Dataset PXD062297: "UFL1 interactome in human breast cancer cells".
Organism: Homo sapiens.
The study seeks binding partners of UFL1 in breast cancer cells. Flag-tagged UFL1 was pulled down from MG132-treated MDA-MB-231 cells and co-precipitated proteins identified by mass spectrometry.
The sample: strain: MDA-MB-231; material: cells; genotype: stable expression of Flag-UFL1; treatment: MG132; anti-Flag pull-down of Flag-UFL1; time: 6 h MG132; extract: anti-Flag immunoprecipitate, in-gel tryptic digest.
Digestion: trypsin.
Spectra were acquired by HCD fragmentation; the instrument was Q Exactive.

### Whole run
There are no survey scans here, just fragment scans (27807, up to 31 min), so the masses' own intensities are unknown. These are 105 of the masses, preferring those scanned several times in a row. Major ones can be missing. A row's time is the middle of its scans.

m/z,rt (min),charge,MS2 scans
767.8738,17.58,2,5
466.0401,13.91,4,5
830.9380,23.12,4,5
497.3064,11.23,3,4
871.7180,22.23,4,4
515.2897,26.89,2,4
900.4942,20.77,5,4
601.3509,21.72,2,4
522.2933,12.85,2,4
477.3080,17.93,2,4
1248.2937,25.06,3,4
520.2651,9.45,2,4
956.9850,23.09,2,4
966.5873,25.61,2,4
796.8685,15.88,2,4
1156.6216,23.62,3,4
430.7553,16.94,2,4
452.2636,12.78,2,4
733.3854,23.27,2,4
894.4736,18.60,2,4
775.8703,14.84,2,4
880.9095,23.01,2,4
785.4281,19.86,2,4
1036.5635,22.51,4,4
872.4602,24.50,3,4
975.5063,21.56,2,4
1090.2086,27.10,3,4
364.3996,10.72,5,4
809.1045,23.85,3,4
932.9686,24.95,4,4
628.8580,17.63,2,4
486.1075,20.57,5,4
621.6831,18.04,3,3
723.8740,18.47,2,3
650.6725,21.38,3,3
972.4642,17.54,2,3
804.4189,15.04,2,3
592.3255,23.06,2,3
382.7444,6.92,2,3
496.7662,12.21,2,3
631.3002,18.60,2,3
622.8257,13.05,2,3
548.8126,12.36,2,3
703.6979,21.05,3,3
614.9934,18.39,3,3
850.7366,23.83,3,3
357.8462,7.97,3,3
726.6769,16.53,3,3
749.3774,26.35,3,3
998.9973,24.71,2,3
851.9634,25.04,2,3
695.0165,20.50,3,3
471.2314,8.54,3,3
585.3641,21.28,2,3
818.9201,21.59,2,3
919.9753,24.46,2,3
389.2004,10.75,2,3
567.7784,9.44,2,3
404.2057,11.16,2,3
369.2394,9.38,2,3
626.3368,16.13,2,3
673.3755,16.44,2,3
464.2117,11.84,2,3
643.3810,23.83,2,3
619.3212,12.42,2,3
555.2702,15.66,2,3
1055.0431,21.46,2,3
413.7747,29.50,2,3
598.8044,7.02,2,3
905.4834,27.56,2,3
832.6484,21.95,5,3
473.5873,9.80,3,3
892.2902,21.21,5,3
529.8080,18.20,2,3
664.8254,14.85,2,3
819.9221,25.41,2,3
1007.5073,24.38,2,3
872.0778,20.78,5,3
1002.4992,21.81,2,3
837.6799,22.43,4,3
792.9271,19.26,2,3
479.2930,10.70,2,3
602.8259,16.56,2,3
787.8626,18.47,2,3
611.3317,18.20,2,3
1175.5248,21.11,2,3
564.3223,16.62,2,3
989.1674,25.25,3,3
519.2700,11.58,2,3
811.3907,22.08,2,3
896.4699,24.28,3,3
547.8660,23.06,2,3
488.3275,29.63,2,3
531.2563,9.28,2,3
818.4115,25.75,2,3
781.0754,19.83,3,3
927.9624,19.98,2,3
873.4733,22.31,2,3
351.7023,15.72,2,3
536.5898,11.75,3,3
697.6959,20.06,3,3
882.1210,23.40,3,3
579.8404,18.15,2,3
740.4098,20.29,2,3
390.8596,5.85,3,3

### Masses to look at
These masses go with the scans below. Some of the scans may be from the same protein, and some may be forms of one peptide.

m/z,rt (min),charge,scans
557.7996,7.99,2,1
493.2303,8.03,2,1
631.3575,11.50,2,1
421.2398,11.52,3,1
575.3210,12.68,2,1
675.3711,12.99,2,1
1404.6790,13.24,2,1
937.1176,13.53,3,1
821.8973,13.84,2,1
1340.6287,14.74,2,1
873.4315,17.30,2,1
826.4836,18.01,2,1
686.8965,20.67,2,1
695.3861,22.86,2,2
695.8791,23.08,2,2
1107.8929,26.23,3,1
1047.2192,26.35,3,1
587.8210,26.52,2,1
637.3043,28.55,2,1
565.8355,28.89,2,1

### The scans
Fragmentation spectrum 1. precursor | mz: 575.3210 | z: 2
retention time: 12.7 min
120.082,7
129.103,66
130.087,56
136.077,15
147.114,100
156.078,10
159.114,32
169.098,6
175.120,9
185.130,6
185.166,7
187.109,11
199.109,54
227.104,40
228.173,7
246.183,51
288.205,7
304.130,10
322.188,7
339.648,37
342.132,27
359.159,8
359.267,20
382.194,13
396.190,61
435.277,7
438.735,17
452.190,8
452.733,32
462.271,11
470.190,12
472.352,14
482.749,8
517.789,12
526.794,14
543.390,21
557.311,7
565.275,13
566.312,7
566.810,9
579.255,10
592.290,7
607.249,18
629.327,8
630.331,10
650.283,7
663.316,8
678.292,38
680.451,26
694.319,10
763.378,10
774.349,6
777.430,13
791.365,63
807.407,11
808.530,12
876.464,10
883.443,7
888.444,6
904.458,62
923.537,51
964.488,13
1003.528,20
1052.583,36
Labelled peaks: {"147.11": "y1", "246.18": "y2", "359.27": "y3", "472.35": "y4", "543.39": "y5", "680.45": "y6", "923.54": "y8", "462.27": "y8 2+", "1052.58": "y9", "526.79": "y9 2+", "227.10": "b2", "342.13": "b3", "470.19": "b4", "607.25": "b5", "304.13": "b5 2+", "678.29": "b6", "339.65": "b6 2+", "396.19": "b7 2+", "904.46": "b8", "452.73": "b8 2+", "1003.53": "b9", "129.10": "y1-H2O", "130.09": "y1-NH3", "228.17": "y2-H2O", "517.79": "y9-H2O 2+", "774.35": "b7-NH3", "199.11": "a2", "579.26": "a5", "876.46": "a8", "566.31": "precursor-H2O 2+", "566.81": "precursor-NH3 2+", "185.13": "AL internal", "322.19": "HAL internal", "435.28": "HALL internal", "452.19": "DQHA internal"}
Putative IDs: {"PEDQHALLVK": "99%"}
Protein: E3 UFM1-protein ligase 1 (UFL1, O94874)

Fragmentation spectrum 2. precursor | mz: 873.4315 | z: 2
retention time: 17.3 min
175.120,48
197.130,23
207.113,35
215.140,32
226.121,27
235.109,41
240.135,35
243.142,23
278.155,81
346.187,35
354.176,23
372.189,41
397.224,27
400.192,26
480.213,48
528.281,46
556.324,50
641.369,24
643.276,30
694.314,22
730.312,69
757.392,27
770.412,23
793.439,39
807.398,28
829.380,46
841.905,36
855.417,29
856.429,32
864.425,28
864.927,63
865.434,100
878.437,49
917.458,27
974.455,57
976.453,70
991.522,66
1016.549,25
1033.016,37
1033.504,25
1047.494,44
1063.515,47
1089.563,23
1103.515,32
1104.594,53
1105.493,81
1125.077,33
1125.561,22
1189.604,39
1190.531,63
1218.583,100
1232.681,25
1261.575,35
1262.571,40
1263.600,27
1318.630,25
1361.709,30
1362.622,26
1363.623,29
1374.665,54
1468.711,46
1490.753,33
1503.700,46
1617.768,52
Labelled peaks: {"278.16": "y2", "480.21": "y4", "643.28": "y5", "730.31": "y6", "829.38": "y7", "976.45": "y8", "1105.49": "y9", "1218.58": "y10", "1374.67": "y12", "1503.70": "y13", "1617.77": "y14", "243.14": "b2", "372.19": "b3", "528.28": "b5", "641.37": "b6", "770.41": "b7", "917.46": "b8", "1016.55": "b9", "1468.71": "b13", "226.12": "b2-NH3", "354.18": "b3-H2O", "864.43": "precursor-H2O 2+", "864.93": "precursor-NH3 2+", "865.43": "precursor-NH3 2+ isotope"}
Putative IDs: {"KNEGVIEFVSYSDMK": "99%"}
Protein: Serine/arginine-rich splicing factor 4 (SRSF4, Q08170)

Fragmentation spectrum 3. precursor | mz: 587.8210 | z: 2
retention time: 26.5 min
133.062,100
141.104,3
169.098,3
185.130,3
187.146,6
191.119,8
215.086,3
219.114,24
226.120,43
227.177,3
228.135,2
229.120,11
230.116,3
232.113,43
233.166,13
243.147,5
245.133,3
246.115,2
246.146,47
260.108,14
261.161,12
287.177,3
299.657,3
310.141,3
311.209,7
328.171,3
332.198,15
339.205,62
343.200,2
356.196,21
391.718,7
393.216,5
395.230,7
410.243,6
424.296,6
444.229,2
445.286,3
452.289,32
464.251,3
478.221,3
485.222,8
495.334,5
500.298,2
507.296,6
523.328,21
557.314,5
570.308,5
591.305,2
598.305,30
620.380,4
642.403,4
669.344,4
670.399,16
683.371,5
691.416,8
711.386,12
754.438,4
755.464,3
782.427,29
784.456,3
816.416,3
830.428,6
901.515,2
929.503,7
Labelled peaks: {"133.06": "y1", "246.15": "y2", "393.22": "y3", "464.25": "y4", "260.11": "b2", "485.22": "b4", "598.31": "b5", "711.39": "b6", "782.43": "b7", "929.50": "b8", "228.14": "y2-H2O", "229.12": "y2-NH3", "232.11": "a2", "570.31": "a5", "754.44": "a7", "185.13": "IA internal", "191.12": "AF-CO internal", "219.11": "AF internal", "226.12": "PQ internal", "227.18": "II internal", "233.17": "FL-CO internal", "261.16": "FL internal", "332.20": "IAF internal", "339.21": "PQI internal", "445.29": "IIAF internal", "452.29": "PQII internal", "523.33": "PQIIA internal", "670.40": "PQIIAF internal"}
Putative IDs: {"C(cam)VPQIIAFLN": "99%"}
Protein: E3 UFM1-protein ligase 1 (UFL1, O94874)

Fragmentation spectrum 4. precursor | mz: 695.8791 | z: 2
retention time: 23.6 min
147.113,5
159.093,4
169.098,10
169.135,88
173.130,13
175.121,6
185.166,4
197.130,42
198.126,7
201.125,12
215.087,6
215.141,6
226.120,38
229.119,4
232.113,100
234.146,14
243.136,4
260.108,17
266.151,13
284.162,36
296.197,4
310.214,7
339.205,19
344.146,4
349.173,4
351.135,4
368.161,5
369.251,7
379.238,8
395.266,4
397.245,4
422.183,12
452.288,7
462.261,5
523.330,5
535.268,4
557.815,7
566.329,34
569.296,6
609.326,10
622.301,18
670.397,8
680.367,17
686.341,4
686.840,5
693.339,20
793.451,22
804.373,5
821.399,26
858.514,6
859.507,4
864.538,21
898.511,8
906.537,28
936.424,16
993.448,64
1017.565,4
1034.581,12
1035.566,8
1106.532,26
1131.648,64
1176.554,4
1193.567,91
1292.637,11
Against scan 3, the neutral mass is about 216.12 Da heavier. Shared peaks include that scan's b2. Shifted by that mass: scan 3's y1 to 349.17 (y3 here), y2 to 462.26 (y4 here), y3 to 609.33 (y5 here), y4 to 680.37 (y6 here).
Labelled peaks: {"147.11": "y1", "234.15": "y2", "349.17": "y3", "462.26": "y4", "609.33": "y5", "680.37": "y6", "793.45": "y7", "906.54": "y8", "1034.58": "y9", "1131.65": "y10", "566.33": "y10 2+", "260.11": "b2", "1017.57": "y9-NH3", "557.82": "y10-NH3 2+", "232.11": "a2", "339.21": "PQI internal", "452.29": "PQII internal", "523.33": "PQIIA internal", "670.40": "PQIIAF internal"}
Putative IDs: {"C(cam)VPQIIAFLN(deam)SK": "99%"}
Protein: E3 UFM1-protein ligase 1 (UFL1, O94874)

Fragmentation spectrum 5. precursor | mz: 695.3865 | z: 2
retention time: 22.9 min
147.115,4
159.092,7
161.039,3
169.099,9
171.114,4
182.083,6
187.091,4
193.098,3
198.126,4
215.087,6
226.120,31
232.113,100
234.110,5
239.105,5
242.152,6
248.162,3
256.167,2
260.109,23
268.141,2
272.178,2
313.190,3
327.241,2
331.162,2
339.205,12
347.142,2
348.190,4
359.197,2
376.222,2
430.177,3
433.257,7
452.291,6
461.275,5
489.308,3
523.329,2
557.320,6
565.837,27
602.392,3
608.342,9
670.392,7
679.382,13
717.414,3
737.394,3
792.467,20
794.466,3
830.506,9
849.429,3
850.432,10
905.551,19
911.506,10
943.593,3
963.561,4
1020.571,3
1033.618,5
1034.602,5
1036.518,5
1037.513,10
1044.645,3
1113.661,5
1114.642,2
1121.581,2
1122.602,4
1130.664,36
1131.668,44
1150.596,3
Compared with scan 4, the neutral mass is about 0.99 Da lighter. The peaks in common include that scan's b2 and y1. Shifted by that mass: scan 4's y3 to 348.19, y4 to 461.28, y5 to 608.34, y6 to 679.38, y7 to 792.47.
Labelled peaks: {"147.12": "y1", "348.19": "y3", "461.28": "y4", "608.34": "y5", "679.38": "y6", "792.47": "y7", "905.55": "y8", "1033.62": "y9", "1130.66": "y10", "565.84": "y10 2+", "260.11": "b2", "331.16": "y3-NH3", "557.32": "y10-NH3 2+", "232.11": "a2", "198.13": "PQ-CO internal", "226.12": "PQ internal", "242.15": "QI internal", "339.21": "PQI internal", "452.29": "PQII internal", "523.33": "PQIIA internal", "670.39": "PQIIAF internal", "1131.67": "y10 isotope"}
Putative IDs: {"C(cam)VPQIIAFLNSK": "99%"}
Protein: E3 UFM1-protein ligase 1 (UFL1, O94874)

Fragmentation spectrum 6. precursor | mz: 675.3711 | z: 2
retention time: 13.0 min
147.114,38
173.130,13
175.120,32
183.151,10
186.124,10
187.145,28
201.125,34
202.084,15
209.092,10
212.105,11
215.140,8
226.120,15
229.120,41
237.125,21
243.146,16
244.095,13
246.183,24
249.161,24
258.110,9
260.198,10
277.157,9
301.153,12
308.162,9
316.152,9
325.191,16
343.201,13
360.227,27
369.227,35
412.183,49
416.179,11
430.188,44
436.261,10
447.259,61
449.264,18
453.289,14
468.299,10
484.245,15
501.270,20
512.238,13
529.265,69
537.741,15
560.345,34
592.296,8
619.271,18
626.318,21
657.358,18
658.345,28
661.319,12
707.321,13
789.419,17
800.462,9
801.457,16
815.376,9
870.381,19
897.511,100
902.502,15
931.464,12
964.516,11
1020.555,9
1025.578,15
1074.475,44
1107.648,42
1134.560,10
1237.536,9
Labelled peaks: none
Putative IDs: not identified

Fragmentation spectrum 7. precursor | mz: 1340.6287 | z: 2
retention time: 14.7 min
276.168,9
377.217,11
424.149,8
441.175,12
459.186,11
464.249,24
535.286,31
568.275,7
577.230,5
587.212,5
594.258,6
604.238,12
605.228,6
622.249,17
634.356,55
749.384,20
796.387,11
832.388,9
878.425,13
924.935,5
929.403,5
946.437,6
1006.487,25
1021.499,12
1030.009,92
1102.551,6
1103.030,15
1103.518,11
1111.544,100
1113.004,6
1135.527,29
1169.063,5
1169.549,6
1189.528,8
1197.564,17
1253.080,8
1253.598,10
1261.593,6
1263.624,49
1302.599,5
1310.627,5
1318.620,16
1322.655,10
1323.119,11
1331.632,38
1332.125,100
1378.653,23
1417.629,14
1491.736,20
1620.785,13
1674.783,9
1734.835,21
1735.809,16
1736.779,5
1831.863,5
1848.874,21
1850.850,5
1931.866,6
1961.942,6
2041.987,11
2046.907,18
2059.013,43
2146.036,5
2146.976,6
Labelled peaks: {"276.17": "y2", "377.22": "y3", "464.25": "y4", "535.29": "y5", "634.36": "y6", "749.38": "y7", "878.43": "y8", "1006.49": "y9", "1135.53": "y10", "1263.62": "y11", "1378.65": "y12", "1491.74": "y13", "1620.79": "y14", "1734.84": "y15", "1848.87": "y16", "924.94": "y16 2+", "1961.94": "y17", "2059.01": "y18", "1030.01": "y18 2+", "1111.54": "y19 2+", "1169.06": "y20 2+", "1197.56": "y21 2+", "1261.59": "y22 2+", "459.19": "b5", "622.25": "b6", "832.39": "b8", "946.44": "b9", "1189.53": "b11", "1302.60": "b12", "1417.63": "b13", "1674.78": "b15", "1931.87": "b17", "2046.91": "b18", "1831.86": "y16-NH3", "2041.99": "y18-NH3", "1021.50": "y18-NH3 2+", "1103.03": "y19-NH3 2+", "1253.08": "y22-NH3 2+", "441.18": "b5-H2O", "604.24": "b6-H2O", "605.23": "b6-NH3", "929.40": "b9-NH3", "594.26": "a6", "1331.63": "precursor-H2O 2+", "1332.13": "precursor-NH3 2+", "568.28": "PLNNE internal"}
Putative IDs: {"TGQGDYPLNNELDKEQEDVASTTR": "99%"}
Protein: E3 UFM1-protein ligase 1 (UFL1, O94874)

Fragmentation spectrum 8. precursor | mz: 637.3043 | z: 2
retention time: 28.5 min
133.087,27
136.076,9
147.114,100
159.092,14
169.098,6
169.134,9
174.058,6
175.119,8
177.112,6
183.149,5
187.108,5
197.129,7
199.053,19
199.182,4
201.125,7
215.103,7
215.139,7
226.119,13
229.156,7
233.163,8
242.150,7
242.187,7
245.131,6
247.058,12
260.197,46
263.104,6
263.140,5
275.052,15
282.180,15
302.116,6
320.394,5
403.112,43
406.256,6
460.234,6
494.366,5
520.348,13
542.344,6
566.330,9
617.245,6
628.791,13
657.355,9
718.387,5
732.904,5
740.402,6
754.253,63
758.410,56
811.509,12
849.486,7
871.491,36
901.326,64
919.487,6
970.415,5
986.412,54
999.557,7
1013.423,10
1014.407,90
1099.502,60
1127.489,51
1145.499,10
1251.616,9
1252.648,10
Labelled peaks: none
Putative IDs: no confident match

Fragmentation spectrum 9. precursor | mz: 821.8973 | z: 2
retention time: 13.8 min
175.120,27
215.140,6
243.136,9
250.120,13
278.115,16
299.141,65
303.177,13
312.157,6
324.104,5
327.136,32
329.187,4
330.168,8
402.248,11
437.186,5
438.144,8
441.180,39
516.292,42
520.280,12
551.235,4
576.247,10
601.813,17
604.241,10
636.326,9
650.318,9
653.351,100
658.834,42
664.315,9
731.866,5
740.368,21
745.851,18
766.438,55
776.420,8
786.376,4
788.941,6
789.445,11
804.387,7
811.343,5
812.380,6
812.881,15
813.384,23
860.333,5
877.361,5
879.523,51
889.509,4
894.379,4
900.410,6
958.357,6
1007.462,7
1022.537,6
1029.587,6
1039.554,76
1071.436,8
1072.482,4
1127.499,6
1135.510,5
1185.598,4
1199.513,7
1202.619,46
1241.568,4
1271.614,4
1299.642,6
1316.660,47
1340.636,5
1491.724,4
Labelled peaks: {"175.12": "y1", "303.18": "y2", "402.25": "y3", "516.29": "y4", "653.35": "y5", "766.44": "y6", "879.52": "y7", "1039.55": "y8", "520.28": "y8 2+", "1202.62": "y9", "601.81": "y9 2+", "1316.66": "y10", "658.83": "y10 2+", "740.37": "y11 2+", "327.14": "b2", "441.18": "b3", "604.24": "b4", "877.36": "b6", "1127.50": "b8", "636.33": "y5-NH3", "1185.60": "y9-NH3", "1299.64": "y10-NH3", "650.32": "y10-NH3 2+", "860.33": "b6-NH3", "299.14": "a2", "576.25": "a4", "813.38": "precursor-NH3 2+", "250.12": "YN-CO internal", "278.12": "YN internal", "324.10": "YC(cam) internal", "437.19": "YC(cam)L internal", "438.14": "NYC(cam) internal", "551.24": "NYC(cam)L internal"}
Putative IDs: {"YYNYC(cam)LIHNVQR": "99%"}
Protein: Peptidyl-prolyl cis-trans isomerase-like 4 (PPIL4, Q8WUA2)

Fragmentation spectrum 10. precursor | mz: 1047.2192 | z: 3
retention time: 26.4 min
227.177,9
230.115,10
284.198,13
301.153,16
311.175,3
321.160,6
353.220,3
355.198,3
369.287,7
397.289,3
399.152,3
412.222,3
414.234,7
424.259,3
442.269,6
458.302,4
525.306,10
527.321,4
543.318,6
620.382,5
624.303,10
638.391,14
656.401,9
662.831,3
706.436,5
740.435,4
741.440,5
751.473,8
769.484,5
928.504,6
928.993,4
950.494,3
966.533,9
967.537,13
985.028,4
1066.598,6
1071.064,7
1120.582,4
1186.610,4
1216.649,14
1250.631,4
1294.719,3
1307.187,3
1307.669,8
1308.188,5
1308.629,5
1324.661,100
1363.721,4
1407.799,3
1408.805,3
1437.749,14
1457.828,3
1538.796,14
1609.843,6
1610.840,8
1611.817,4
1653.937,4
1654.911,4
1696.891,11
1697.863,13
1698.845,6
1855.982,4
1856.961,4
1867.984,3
Labelled peaks: {"321.16": "y2", "1216.65": "y10", "1457.83": "y12", "1855.98": "y16", "928.50": "y16 2+", "985.03": "y17 2+", "1071.06": "y19 2+", "1120.58": "y20 2+", "1250.63": "y22 2+", "1307.19": "y23 2+", "1363.72": "y24 2+", "230.12": "b2", "301.15": "b3", "414.23": "b4", "527.32": "b5"}
Putative IDs: {"TQAILLEMVGDLPDADIKPPENVLFVC(pam)K": "40%"}
Protein: Peptidyl-prolyl cis-trans isomerase-like 4 (PPIL4, Q8WUA2), if the peptide is right

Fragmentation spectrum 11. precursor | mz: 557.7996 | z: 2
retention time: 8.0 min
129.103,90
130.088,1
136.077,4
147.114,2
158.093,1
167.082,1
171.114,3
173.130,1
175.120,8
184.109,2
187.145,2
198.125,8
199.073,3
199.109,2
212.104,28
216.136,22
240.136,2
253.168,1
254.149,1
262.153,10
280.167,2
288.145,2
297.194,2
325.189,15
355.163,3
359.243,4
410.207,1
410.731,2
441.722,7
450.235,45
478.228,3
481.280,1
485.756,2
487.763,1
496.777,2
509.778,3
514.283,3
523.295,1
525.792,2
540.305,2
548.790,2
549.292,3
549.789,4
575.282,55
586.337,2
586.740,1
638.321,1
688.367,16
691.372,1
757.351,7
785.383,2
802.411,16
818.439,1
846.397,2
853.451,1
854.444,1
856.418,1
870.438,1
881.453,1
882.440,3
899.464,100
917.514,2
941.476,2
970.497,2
Labelled peaks: {"175.12": "y1", "262.15": "y2", "478.23": "y4", "575.28": "y5", "288.15": "y5 2+", "688.37": "y6", "802.41": "y7", "899.46": "y8", "450.24": "y8 2+", "514.28": "y9 2+", "216.14": "b2", "853.45": "b8", "158.09": "y1-NH3", "785.38": "y7-NH3", "881.45": "y8-H2O", "882.44": "y8-NH3", "441.72": "y8-NH3 2+", "198.13": "b2-H2O", "199.11": "b2-NH3", "410.21": "b4-NH3", "523.30": "b5-NH3", "548.79": "precursor-H2O 2+", "549.29": "precursor-NH3 2+", "184.11": "PN-CO internal", "212.10": "PN internal", "325.19": "PNL internal", "638.32": "PNLPSE internal", "549.79": "precursor-NH3 2+ isotope"}
Putative IDs: {"SKPNLPSESR": "99%"}
Protein: Serine/arginine-rich splicing factor 4 (SRSF4, Q08170)

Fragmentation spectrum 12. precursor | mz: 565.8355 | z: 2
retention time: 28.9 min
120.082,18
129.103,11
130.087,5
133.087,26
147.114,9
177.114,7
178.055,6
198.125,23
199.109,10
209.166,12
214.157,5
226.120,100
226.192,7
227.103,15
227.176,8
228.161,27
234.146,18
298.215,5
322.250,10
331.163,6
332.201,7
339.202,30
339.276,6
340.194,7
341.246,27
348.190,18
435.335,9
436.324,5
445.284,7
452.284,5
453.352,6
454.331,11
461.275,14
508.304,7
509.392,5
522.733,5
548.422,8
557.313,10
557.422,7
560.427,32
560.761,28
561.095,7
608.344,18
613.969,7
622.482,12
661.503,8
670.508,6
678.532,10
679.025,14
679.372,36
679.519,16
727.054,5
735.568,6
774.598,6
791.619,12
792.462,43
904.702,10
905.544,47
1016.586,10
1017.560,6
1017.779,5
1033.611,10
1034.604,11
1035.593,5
Relative to scan 5, this peptide measures about 259.10 Da lighter. Shared peaks include that scan's y1, y3, y4, y5, y7, y8 and y9.
Labelled peaks: {"147.11": "y1", "234.15": "y2", "348.19": "y3", "461.28": "y4", "608.34": "y5", "340.19": "y6 2+", "792.46": "y7", "905.54": "y8", "1033.61": "y9", "226.12": "b2", "339.20": "b3", "452.28": "b4", "129.10": "y1-H2O", "130.09": "y1-NH3", "331.16": "y3-NH3", "1016.59": "y9-NH3", "508.30": "y9-H2O 2+", "198.13": "a2", "227.18": "II internal", "298.22": "IIA internal", "332.20": "IAF internal", "445.28": "IIAF internal", "120.08": "Imm-F"}
Putative IDs: {"PQIIAFLNSK": "99%"}
Protein: E3 UFM1-protein ligase 1 (UFL1, O94874)

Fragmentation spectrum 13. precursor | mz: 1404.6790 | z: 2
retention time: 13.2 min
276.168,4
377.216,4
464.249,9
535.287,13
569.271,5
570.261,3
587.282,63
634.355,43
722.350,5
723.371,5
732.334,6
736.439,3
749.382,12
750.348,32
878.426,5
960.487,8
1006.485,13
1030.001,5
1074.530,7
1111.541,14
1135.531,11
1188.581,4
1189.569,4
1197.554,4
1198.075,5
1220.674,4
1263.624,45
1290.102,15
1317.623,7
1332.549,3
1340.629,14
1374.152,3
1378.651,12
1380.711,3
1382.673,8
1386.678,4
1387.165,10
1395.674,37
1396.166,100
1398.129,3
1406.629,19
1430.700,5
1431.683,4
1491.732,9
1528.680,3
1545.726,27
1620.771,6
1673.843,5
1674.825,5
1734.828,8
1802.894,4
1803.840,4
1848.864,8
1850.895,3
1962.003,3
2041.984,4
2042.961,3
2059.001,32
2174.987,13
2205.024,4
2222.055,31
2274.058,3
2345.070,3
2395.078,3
Relative to scan 7, the neutral mass is about 128.10 Da heavier. The peaks in common include scan 7's y13, y14, y15, y16, y18, y18 2+, y19 2+ and y21 2+. Moved by the same mass: scan 7's b5 to 587.28 (b6 here), b6 to 750.35 (b7 here), b8 to 960.49 (b9 here), b9 to 1074.53 (b10 here), b11 to 1317.62 (b12 here).
Labelled peaks: {"276.17": "y2", "377.22": "y3", "464.25": "y4", "535.29": "y5", "634.36": "y6", "749.38": "y7", "878.43": "y8", "1006.49": "y9", "1135.53": "y10", "1263.62": "y11", "1378.65": "y12", "1491.73": "y13", "1620.77": "y14", "1734.83": "y15", "1848.86": "y16", "2059.00": "y18", "1030.00": "y18 2+", "2222.06": "y19", "1111.54": "y19 2+", "1197.55": "y21 2+", "1290.10": "y23 2+", "1340.63": "y24 2+", "587.28": "b6", "750.35": "b7", "960.49": "b9", "1074.53": "b10", "1188.58": "b11", "1317.62": "b12", "1430.70": "b13", "1545.73": "b14", "1673.84": "b15", "2174.99": "b19", "2274.06": "b20", "2345.07": "b21", "2205.02": "y19-NH3", "569.27": "b6-H2O", "570.26": "b6-NH3", "732.33": "b7-H2O", "1528.68": "b14-NH3", "2042.96": "b18-NH3", "722.35": "a7", "1395.67": "precursor-H2O 2+", "1396.17": "precursor-NH3 2+"}
Putative IDs: {"KTGQGDYPLNNELDKEQEDVASTTR": "99%"}
Protein: E3 UFM1-protein ligase 1 (UFL1, O94874)

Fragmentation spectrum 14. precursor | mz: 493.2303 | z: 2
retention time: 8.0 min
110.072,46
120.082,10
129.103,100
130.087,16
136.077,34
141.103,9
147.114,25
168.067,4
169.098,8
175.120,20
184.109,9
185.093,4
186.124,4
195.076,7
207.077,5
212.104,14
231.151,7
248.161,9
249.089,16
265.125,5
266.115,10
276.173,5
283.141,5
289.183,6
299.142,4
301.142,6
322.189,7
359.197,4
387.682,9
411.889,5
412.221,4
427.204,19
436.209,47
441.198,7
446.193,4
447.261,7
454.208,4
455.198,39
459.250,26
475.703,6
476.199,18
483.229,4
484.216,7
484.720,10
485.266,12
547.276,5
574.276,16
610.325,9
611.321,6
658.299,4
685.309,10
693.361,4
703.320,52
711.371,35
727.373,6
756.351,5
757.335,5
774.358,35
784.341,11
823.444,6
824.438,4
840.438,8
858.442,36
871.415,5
Labelled peaks: {"175.12": "y1", "322.19": "y2", "459.25": "y3", "574.28": "y4", "703.32": "y5", "774.36": "y6", "387.68": "y6 2+", "871.42": "y7", "436.21": "y7 2+", "212.10": "b2", "283.14": "b3", "685.31": "y5-H2O", "756.35": "y6-H2O", "757.34": "y6-NH3", "427.20": "y7-H2O 2+", "195.08": "b2-NH3", "266.12": "b3-NH3", "184.11": "a2", "484.72": "precursor-NH3 2+", "141.10": "PA-CO internal", "169.10": "PA internal", "110.07": "Imm-H", "120.08": "Imm-F"}
Putative IDs: {"NPAEDHFR": "99%"}
Protein: Threonylcarbamoyladenosine tRNA methylthiotransferase (CDKAL1, Q5VV42)

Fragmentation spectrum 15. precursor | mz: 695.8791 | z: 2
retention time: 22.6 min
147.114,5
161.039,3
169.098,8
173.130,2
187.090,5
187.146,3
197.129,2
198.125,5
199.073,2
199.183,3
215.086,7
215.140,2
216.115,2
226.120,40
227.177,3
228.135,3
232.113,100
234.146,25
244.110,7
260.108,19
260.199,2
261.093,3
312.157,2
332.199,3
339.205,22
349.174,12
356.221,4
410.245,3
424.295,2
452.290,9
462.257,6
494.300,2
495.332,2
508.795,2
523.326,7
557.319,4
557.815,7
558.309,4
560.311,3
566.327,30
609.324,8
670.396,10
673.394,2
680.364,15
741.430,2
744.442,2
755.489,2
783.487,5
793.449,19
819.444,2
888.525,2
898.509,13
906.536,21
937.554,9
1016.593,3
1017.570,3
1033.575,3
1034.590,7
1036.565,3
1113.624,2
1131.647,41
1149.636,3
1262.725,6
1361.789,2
The same precursor as scan 4. Shared peaks include scan 4's y4, y5, y6, y7, y8, y9, y10 and y10 2+.
Labelled peaks: {"147.11": "y1", "234.15": "y2", "349.17": "y3", "462.26": "y4", "609.32": "y5", "680.36": "y6", "793.45": "y7", "906.54": "y8", "1034.59": "y9", "1131.65": "y10", "566.33": "y10 2+", "260.11": "b2", "888.53": "y8-H2O", "1017.57": "y9-NH3", "508.80": "y9-H2O 2+", "557.32": "y10-H2O 2+", "557.82": "y10-NH3 2+", "232.11": "a2", "197.13": "VP internal", "198.13": "PQ-CO internal", "199.18": "II-CO internal", "226.12": "PQ internal", "227.18": "II internal", "332.20": "IAF internal", "339.21": "PQI internal", "452.29": "PQII internal", "523.33": "PQIIA internal", "670.40": "PQIIAF internal"}
Putative IDs: {"C(cam)VPQIIAFLN(deam)SK": "99%"}
Protein: E3 UFM1-protein ligase 1 (UFL1, O94874)

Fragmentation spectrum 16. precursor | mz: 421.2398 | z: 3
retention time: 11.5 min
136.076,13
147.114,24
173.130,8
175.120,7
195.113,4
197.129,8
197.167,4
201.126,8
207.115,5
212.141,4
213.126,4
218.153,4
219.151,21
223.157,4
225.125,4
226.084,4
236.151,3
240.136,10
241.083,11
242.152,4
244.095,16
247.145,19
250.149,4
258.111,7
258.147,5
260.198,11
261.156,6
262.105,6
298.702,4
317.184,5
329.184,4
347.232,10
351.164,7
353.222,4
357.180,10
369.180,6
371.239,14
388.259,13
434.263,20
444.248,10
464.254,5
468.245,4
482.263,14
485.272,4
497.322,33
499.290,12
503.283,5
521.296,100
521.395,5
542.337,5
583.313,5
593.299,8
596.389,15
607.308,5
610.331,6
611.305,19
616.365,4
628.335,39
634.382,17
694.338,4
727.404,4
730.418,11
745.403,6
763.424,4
Labelled peaks: {"147.11": "y1", "260.20": "y2", "347.23": "y3", "434.26": "y4", "521.30": "y5", "634.38": "y6", "763.42": "y7", "258.15": "b2", "499.29": "b4", "250.15": "b4 2+", "628.34": "b5", "503.28": "y5-H2O", "616.37": "y6-H2O", "240.14": "b2-H2O", "353.22": "b3-H2O", "482.26": "b4-NH3", "611.31": "b5-NH3", "173.13": "LS-CO internal", "201.13": "LS internal", "242.15": "LQ internal", "244.10": "SSS-H2O internal", "258.11": "QE internal", "262.11": "SSS internal"}
Putative IDs: {"KELQELSSSIK": "99%"}
Protein: E3 UFM1-protein ligase 1 (UFL1, O94874)

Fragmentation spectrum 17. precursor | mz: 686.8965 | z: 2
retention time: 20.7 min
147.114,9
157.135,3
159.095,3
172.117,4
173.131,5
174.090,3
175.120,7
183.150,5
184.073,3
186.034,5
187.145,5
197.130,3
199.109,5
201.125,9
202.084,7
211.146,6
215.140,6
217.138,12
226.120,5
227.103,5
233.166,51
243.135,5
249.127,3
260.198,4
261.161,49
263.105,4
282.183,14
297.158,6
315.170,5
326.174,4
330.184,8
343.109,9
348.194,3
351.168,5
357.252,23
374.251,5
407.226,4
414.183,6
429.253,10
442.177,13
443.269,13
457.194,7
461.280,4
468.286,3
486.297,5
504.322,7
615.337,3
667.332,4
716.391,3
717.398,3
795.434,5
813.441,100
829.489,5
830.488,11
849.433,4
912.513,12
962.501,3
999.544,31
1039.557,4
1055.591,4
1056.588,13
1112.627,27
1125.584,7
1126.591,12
Labelled peaks: {"147.11": "y1", "260.20": "y2", "357.25": "y3", "486.30": "y4", "615.34": "y5", "716.39": "y6", "813.44": "y7", "407.23": "y7 2+", "912.51": "y8", "999.54": "y9", "1112.63": "y10", "261.16": "b2", "374.25": "b3", "461.28": "b4", "468.29": "y4-H2O", "795.43": "y7-H2O", "443.27": "b4-H2O", "233.17": "a2", "173.13": "LS-CO internal", "183.15": "PL-CO internal", "197.13": "VP internal", "199.11": "PT internal", "201.13": "LS internal", "211.15": "PL internal", "227.10": "EP internal", "330.18": "FLS-H2O internal", "348.19": "FLS internal", "457.19": "PTEE internal", "667.33": "PTEEPL internal"}
Putative IDs: {"LFLSVPTEEPLK": "99%"}
Protein: GRAM domain-containing protein 2B (GRAMD2B, Q96HH9)

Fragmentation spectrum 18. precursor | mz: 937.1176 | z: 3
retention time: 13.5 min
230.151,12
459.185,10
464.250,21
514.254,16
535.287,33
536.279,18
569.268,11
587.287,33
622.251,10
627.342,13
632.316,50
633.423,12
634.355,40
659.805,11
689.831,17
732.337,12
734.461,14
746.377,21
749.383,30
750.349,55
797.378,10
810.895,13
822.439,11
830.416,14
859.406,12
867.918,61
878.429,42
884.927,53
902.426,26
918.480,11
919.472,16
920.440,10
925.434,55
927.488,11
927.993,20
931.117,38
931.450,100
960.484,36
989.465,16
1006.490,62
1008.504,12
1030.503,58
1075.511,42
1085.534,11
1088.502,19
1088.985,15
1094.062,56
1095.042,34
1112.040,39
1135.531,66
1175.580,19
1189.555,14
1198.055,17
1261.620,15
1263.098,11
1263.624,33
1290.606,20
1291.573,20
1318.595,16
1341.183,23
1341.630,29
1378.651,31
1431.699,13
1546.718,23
Against scan 13, the neutral mass is about 0.99 Da heavier. Shared peaks include that scan's y5, y6, y7, y8, y9, y10, y11 and y12. Moved by the same mass: scan 13's b10 to 1075.51, b11 to 1189.56, b12 to 1318.60, b13 to 1431.70, b14 to 1546.72.
Labelled peaks: {"464.25": "y4", "535.29": "y5", "634.36": "y6", "749.38": "y7", "878.43": "y8", "1006.49": "y9", "1135.53": "y10", "1263.62": "y11", "632.32": "y11 2+", "1378.65": "y12", "689.83": "y12 2+", "746.38": "y13 2+", "810.90": "y14 2+", "867.92": "y15 2+", "925.43": "y16 2+", "1030.50": "y18 2+", "1112.04": "y19 2+", "1198.06": "y21 2+", "1290.61": "y23 2+", "230.15": "b2", "587.29": "b6", "750.35": "b7", "960.48": "b9", "1075.51": "b10", "1189.56": "b11", "1318.60": "b12", "659.81": "b12 2+", "1431.70": "b13", "1546.72": "b14", "902.43": "b16 2+", "1088.50": "b19 2+", "989.47": "y9-NH3", "859.41": "y15-NH3 2+", "569.27": "b6-H2O", "732.34": "b7-H2O", "931.12": "precursor-H2O 3+", "931.45": "precursor-NH3 3+"}
Putative IDs: {"KTGQGDYPLN(deam)NELDKEQEDVASTTR": "98%"}
Protein: E3 UFM1-protein ligase 1 (UFL1, O94874)

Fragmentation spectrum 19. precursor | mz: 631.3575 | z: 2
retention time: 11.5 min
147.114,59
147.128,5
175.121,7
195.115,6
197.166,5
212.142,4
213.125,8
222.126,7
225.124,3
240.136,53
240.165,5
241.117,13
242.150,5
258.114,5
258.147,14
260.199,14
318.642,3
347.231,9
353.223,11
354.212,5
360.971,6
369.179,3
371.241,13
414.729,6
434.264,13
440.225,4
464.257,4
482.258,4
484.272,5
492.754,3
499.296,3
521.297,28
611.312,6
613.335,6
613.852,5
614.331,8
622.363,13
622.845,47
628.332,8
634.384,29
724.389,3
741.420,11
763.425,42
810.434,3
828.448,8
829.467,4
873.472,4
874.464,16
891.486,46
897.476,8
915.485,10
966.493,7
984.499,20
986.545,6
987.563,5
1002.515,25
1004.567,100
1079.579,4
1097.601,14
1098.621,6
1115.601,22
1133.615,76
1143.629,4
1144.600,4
Same neutral mass as scan 16, at another charge and at about the same time. Shared peaks include that scan's b5, y1, y2, y3, y4, y5, y6 and y7.
Labelled peaks: {"147.11": "y1", "260.20": "y2", "347.23": "y3", "434.26": "y4", "521.30": "y5", "634.38": "y6", "763.43": "y7", "891.49": "y8", "1004.57": "y9", "1133.62": "y10", "258.15": "b2", "499.30": "b4", "628.33": "b5", "741.42": "b6", "828.45": "b7", "414.73": "b7 2+", "915.49": "b8", "1002.52": "b9", "1115.60": "b10", "873.47": "y8-H2O", "874.46": "y8-NH3", "240.14": "b2-H2O", "241.12": "b2-NH3", "353.22": "b3-H2O", "611.31": "b5-NH3", "724.39": "b6-NH3", "810.43": "b7-H2O", "897.48": "b8-H2O", "984.50": "b9-H2O", "492.75": "b9-H2O 2+", "1097.60": "b10-H2O", "622.85": "precursor-NH3 2+", "242.15": "LQ internal"}
Putative IDs: {"KELQELSSSIK": "99%"}
Protein: E3 UFM1-protein ligase 1 (UFL1, O94874)

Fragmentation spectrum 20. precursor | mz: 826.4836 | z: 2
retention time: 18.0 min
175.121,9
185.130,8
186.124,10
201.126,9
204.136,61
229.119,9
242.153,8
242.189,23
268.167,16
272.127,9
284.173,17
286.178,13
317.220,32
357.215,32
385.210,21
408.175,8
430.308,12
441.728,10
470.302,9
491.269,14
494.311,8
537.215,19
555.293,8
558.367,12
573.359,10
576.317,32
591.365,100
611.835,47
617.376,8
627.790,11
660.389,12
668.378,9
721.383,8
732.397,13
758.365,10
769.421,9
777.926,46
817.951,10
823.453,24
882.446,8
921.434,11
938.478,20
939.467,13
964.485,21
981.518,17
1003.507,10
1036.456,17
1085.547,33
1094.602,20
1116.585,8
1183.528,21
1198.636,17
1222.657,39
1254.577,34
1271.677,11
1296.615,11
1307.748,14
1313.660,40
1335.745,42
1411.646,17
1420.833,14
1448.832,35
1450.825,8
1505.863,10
Labelled peaks: {"204.14": "y2", "317.22": "y3", "430.31": "y4", "558.37": "y6", "882.45": "b8", "441.73": "b8 2+", "981.52": "b9", "1094.60": "b10", "576.32": "b11 2+", "1222.66": "b12", "611.84": "b12 2+", "1335.75": "b13", "668.38": "b13 2+", "1448.83": "b14", "1505.86": "b15", "186.12": "y2-H2O", "964.49": "b9-NH3", "1307.75": "a13", "1420.83": "a14", "242.15": "IGA internal"}
Putative IDs: {"SQEGRPVQVIGALIGK": "98%"}
Protein: COP9 signalosome complex subunit 6 (COPS6, Q7L5N1)

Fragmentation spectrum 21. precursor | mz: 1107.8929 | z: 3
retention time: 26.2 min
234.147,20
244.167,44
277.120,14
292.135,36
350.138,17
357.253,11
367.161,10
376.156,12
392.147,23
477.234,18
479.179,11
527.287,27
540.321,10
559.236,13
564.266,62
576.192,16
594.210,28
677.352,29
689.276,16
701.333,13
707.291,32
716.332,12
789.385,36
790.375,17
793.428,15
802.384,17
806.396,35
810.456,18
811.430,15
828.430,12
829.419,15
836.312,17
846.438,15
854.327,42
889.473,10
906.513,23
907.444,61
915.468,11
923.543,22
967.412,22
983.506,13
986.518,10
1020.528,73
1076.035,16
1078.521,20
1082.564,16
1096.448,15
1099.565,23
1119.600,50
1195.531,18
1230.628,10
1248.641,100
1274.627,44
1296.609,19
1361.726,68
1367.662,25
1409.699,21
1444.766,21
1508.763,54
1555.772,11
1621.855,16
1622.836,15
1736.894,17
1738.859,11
Labelled peaks: {"244.17": "y2", "527.29": "y5", "701.33": "y6", "802.38": "y7", "915.47": "y8", "1078.52": "y9", "1367.66": "y12", "1738.86": "y16", "559.24": "b5", "1099.57": "b10", "1622.84": "b15-H2O"}
Putative IDs: {"ITDNDIQSLVLEIEGTNVSTTYITC(pam)PADPK": "40%"}
Protein: Cilia- and flagella-associated protein 20 (CFAP20, Q9Y6A4), if the peptide is right

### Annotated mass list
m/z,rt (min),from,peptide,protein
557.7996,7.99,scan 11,SKPNLPSESR,SRSF4
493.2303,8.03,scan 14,NPAEDHFR,CDKAL1
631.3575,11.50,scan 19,KELQELSSSIK,UFL1
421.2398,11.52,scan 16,KELQELSSSIK,UFL1
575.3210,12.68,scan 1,PEDQHALLVK,UFL1
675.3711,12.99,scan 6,not assigned,-
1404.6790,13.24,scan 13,KTGQGDYPLNNELDKEQEDVASTTR,UFL1
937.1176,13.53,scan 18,KTGQGDYPLN(deam)NELDKEQEDVASTTR,UFL1
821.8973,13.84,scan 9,YYNYC(cam)LIHNVQR,PPIL4
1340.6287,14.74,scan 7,TGQGDYPLNNELDKEQEDVASTTR,UFL1
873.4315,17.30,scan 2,KNEGVIEFVSYSDMK,SRSF4
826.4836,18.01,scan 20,SQEGRPVQVIGALIGK,COPS6
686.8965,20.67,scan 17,LFLSVPTEEPLK,GRAMD2B
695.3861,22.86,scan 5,C(cam)VPQIIAFLNSK,UFL1
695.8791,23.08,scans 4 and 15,C(cam)VPQIIAFLN(deam)SK,UFL1
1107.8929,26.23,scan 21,ITDNDIQSLVLEIEGTNVSTTYITC(pam)PADPK (only a guess),"CFAP20, if the peptide is right"
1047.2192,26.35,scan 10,TQAILLEMVGDLPDADIKPPENVLFVC(pam)K (only a guess),"PPIL4, if the peptide is right"
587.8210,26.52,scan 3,C(cam)VPQIIAFLN,UFL1
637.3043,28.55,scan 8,not assigned,-
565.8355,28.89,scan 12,PQIIAFLNSK,UFL1

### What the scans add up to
- Scans 1, 3, 4, 5, 7, 12, 13, 15, 16, 18 and 19: 7 peptides of E3 UFM1-protein ligase 1 (UFL1, O94874). These scans cover residues 708-719, 721-730 and 745-780 of its 794 residues.
- Scans 2 and 11: 2 peptides of Serine/arginine-rich splicing factor 4 (SRSF4, Q08170). These scans cover residues 140-154 and 450-459 of its 494 residues.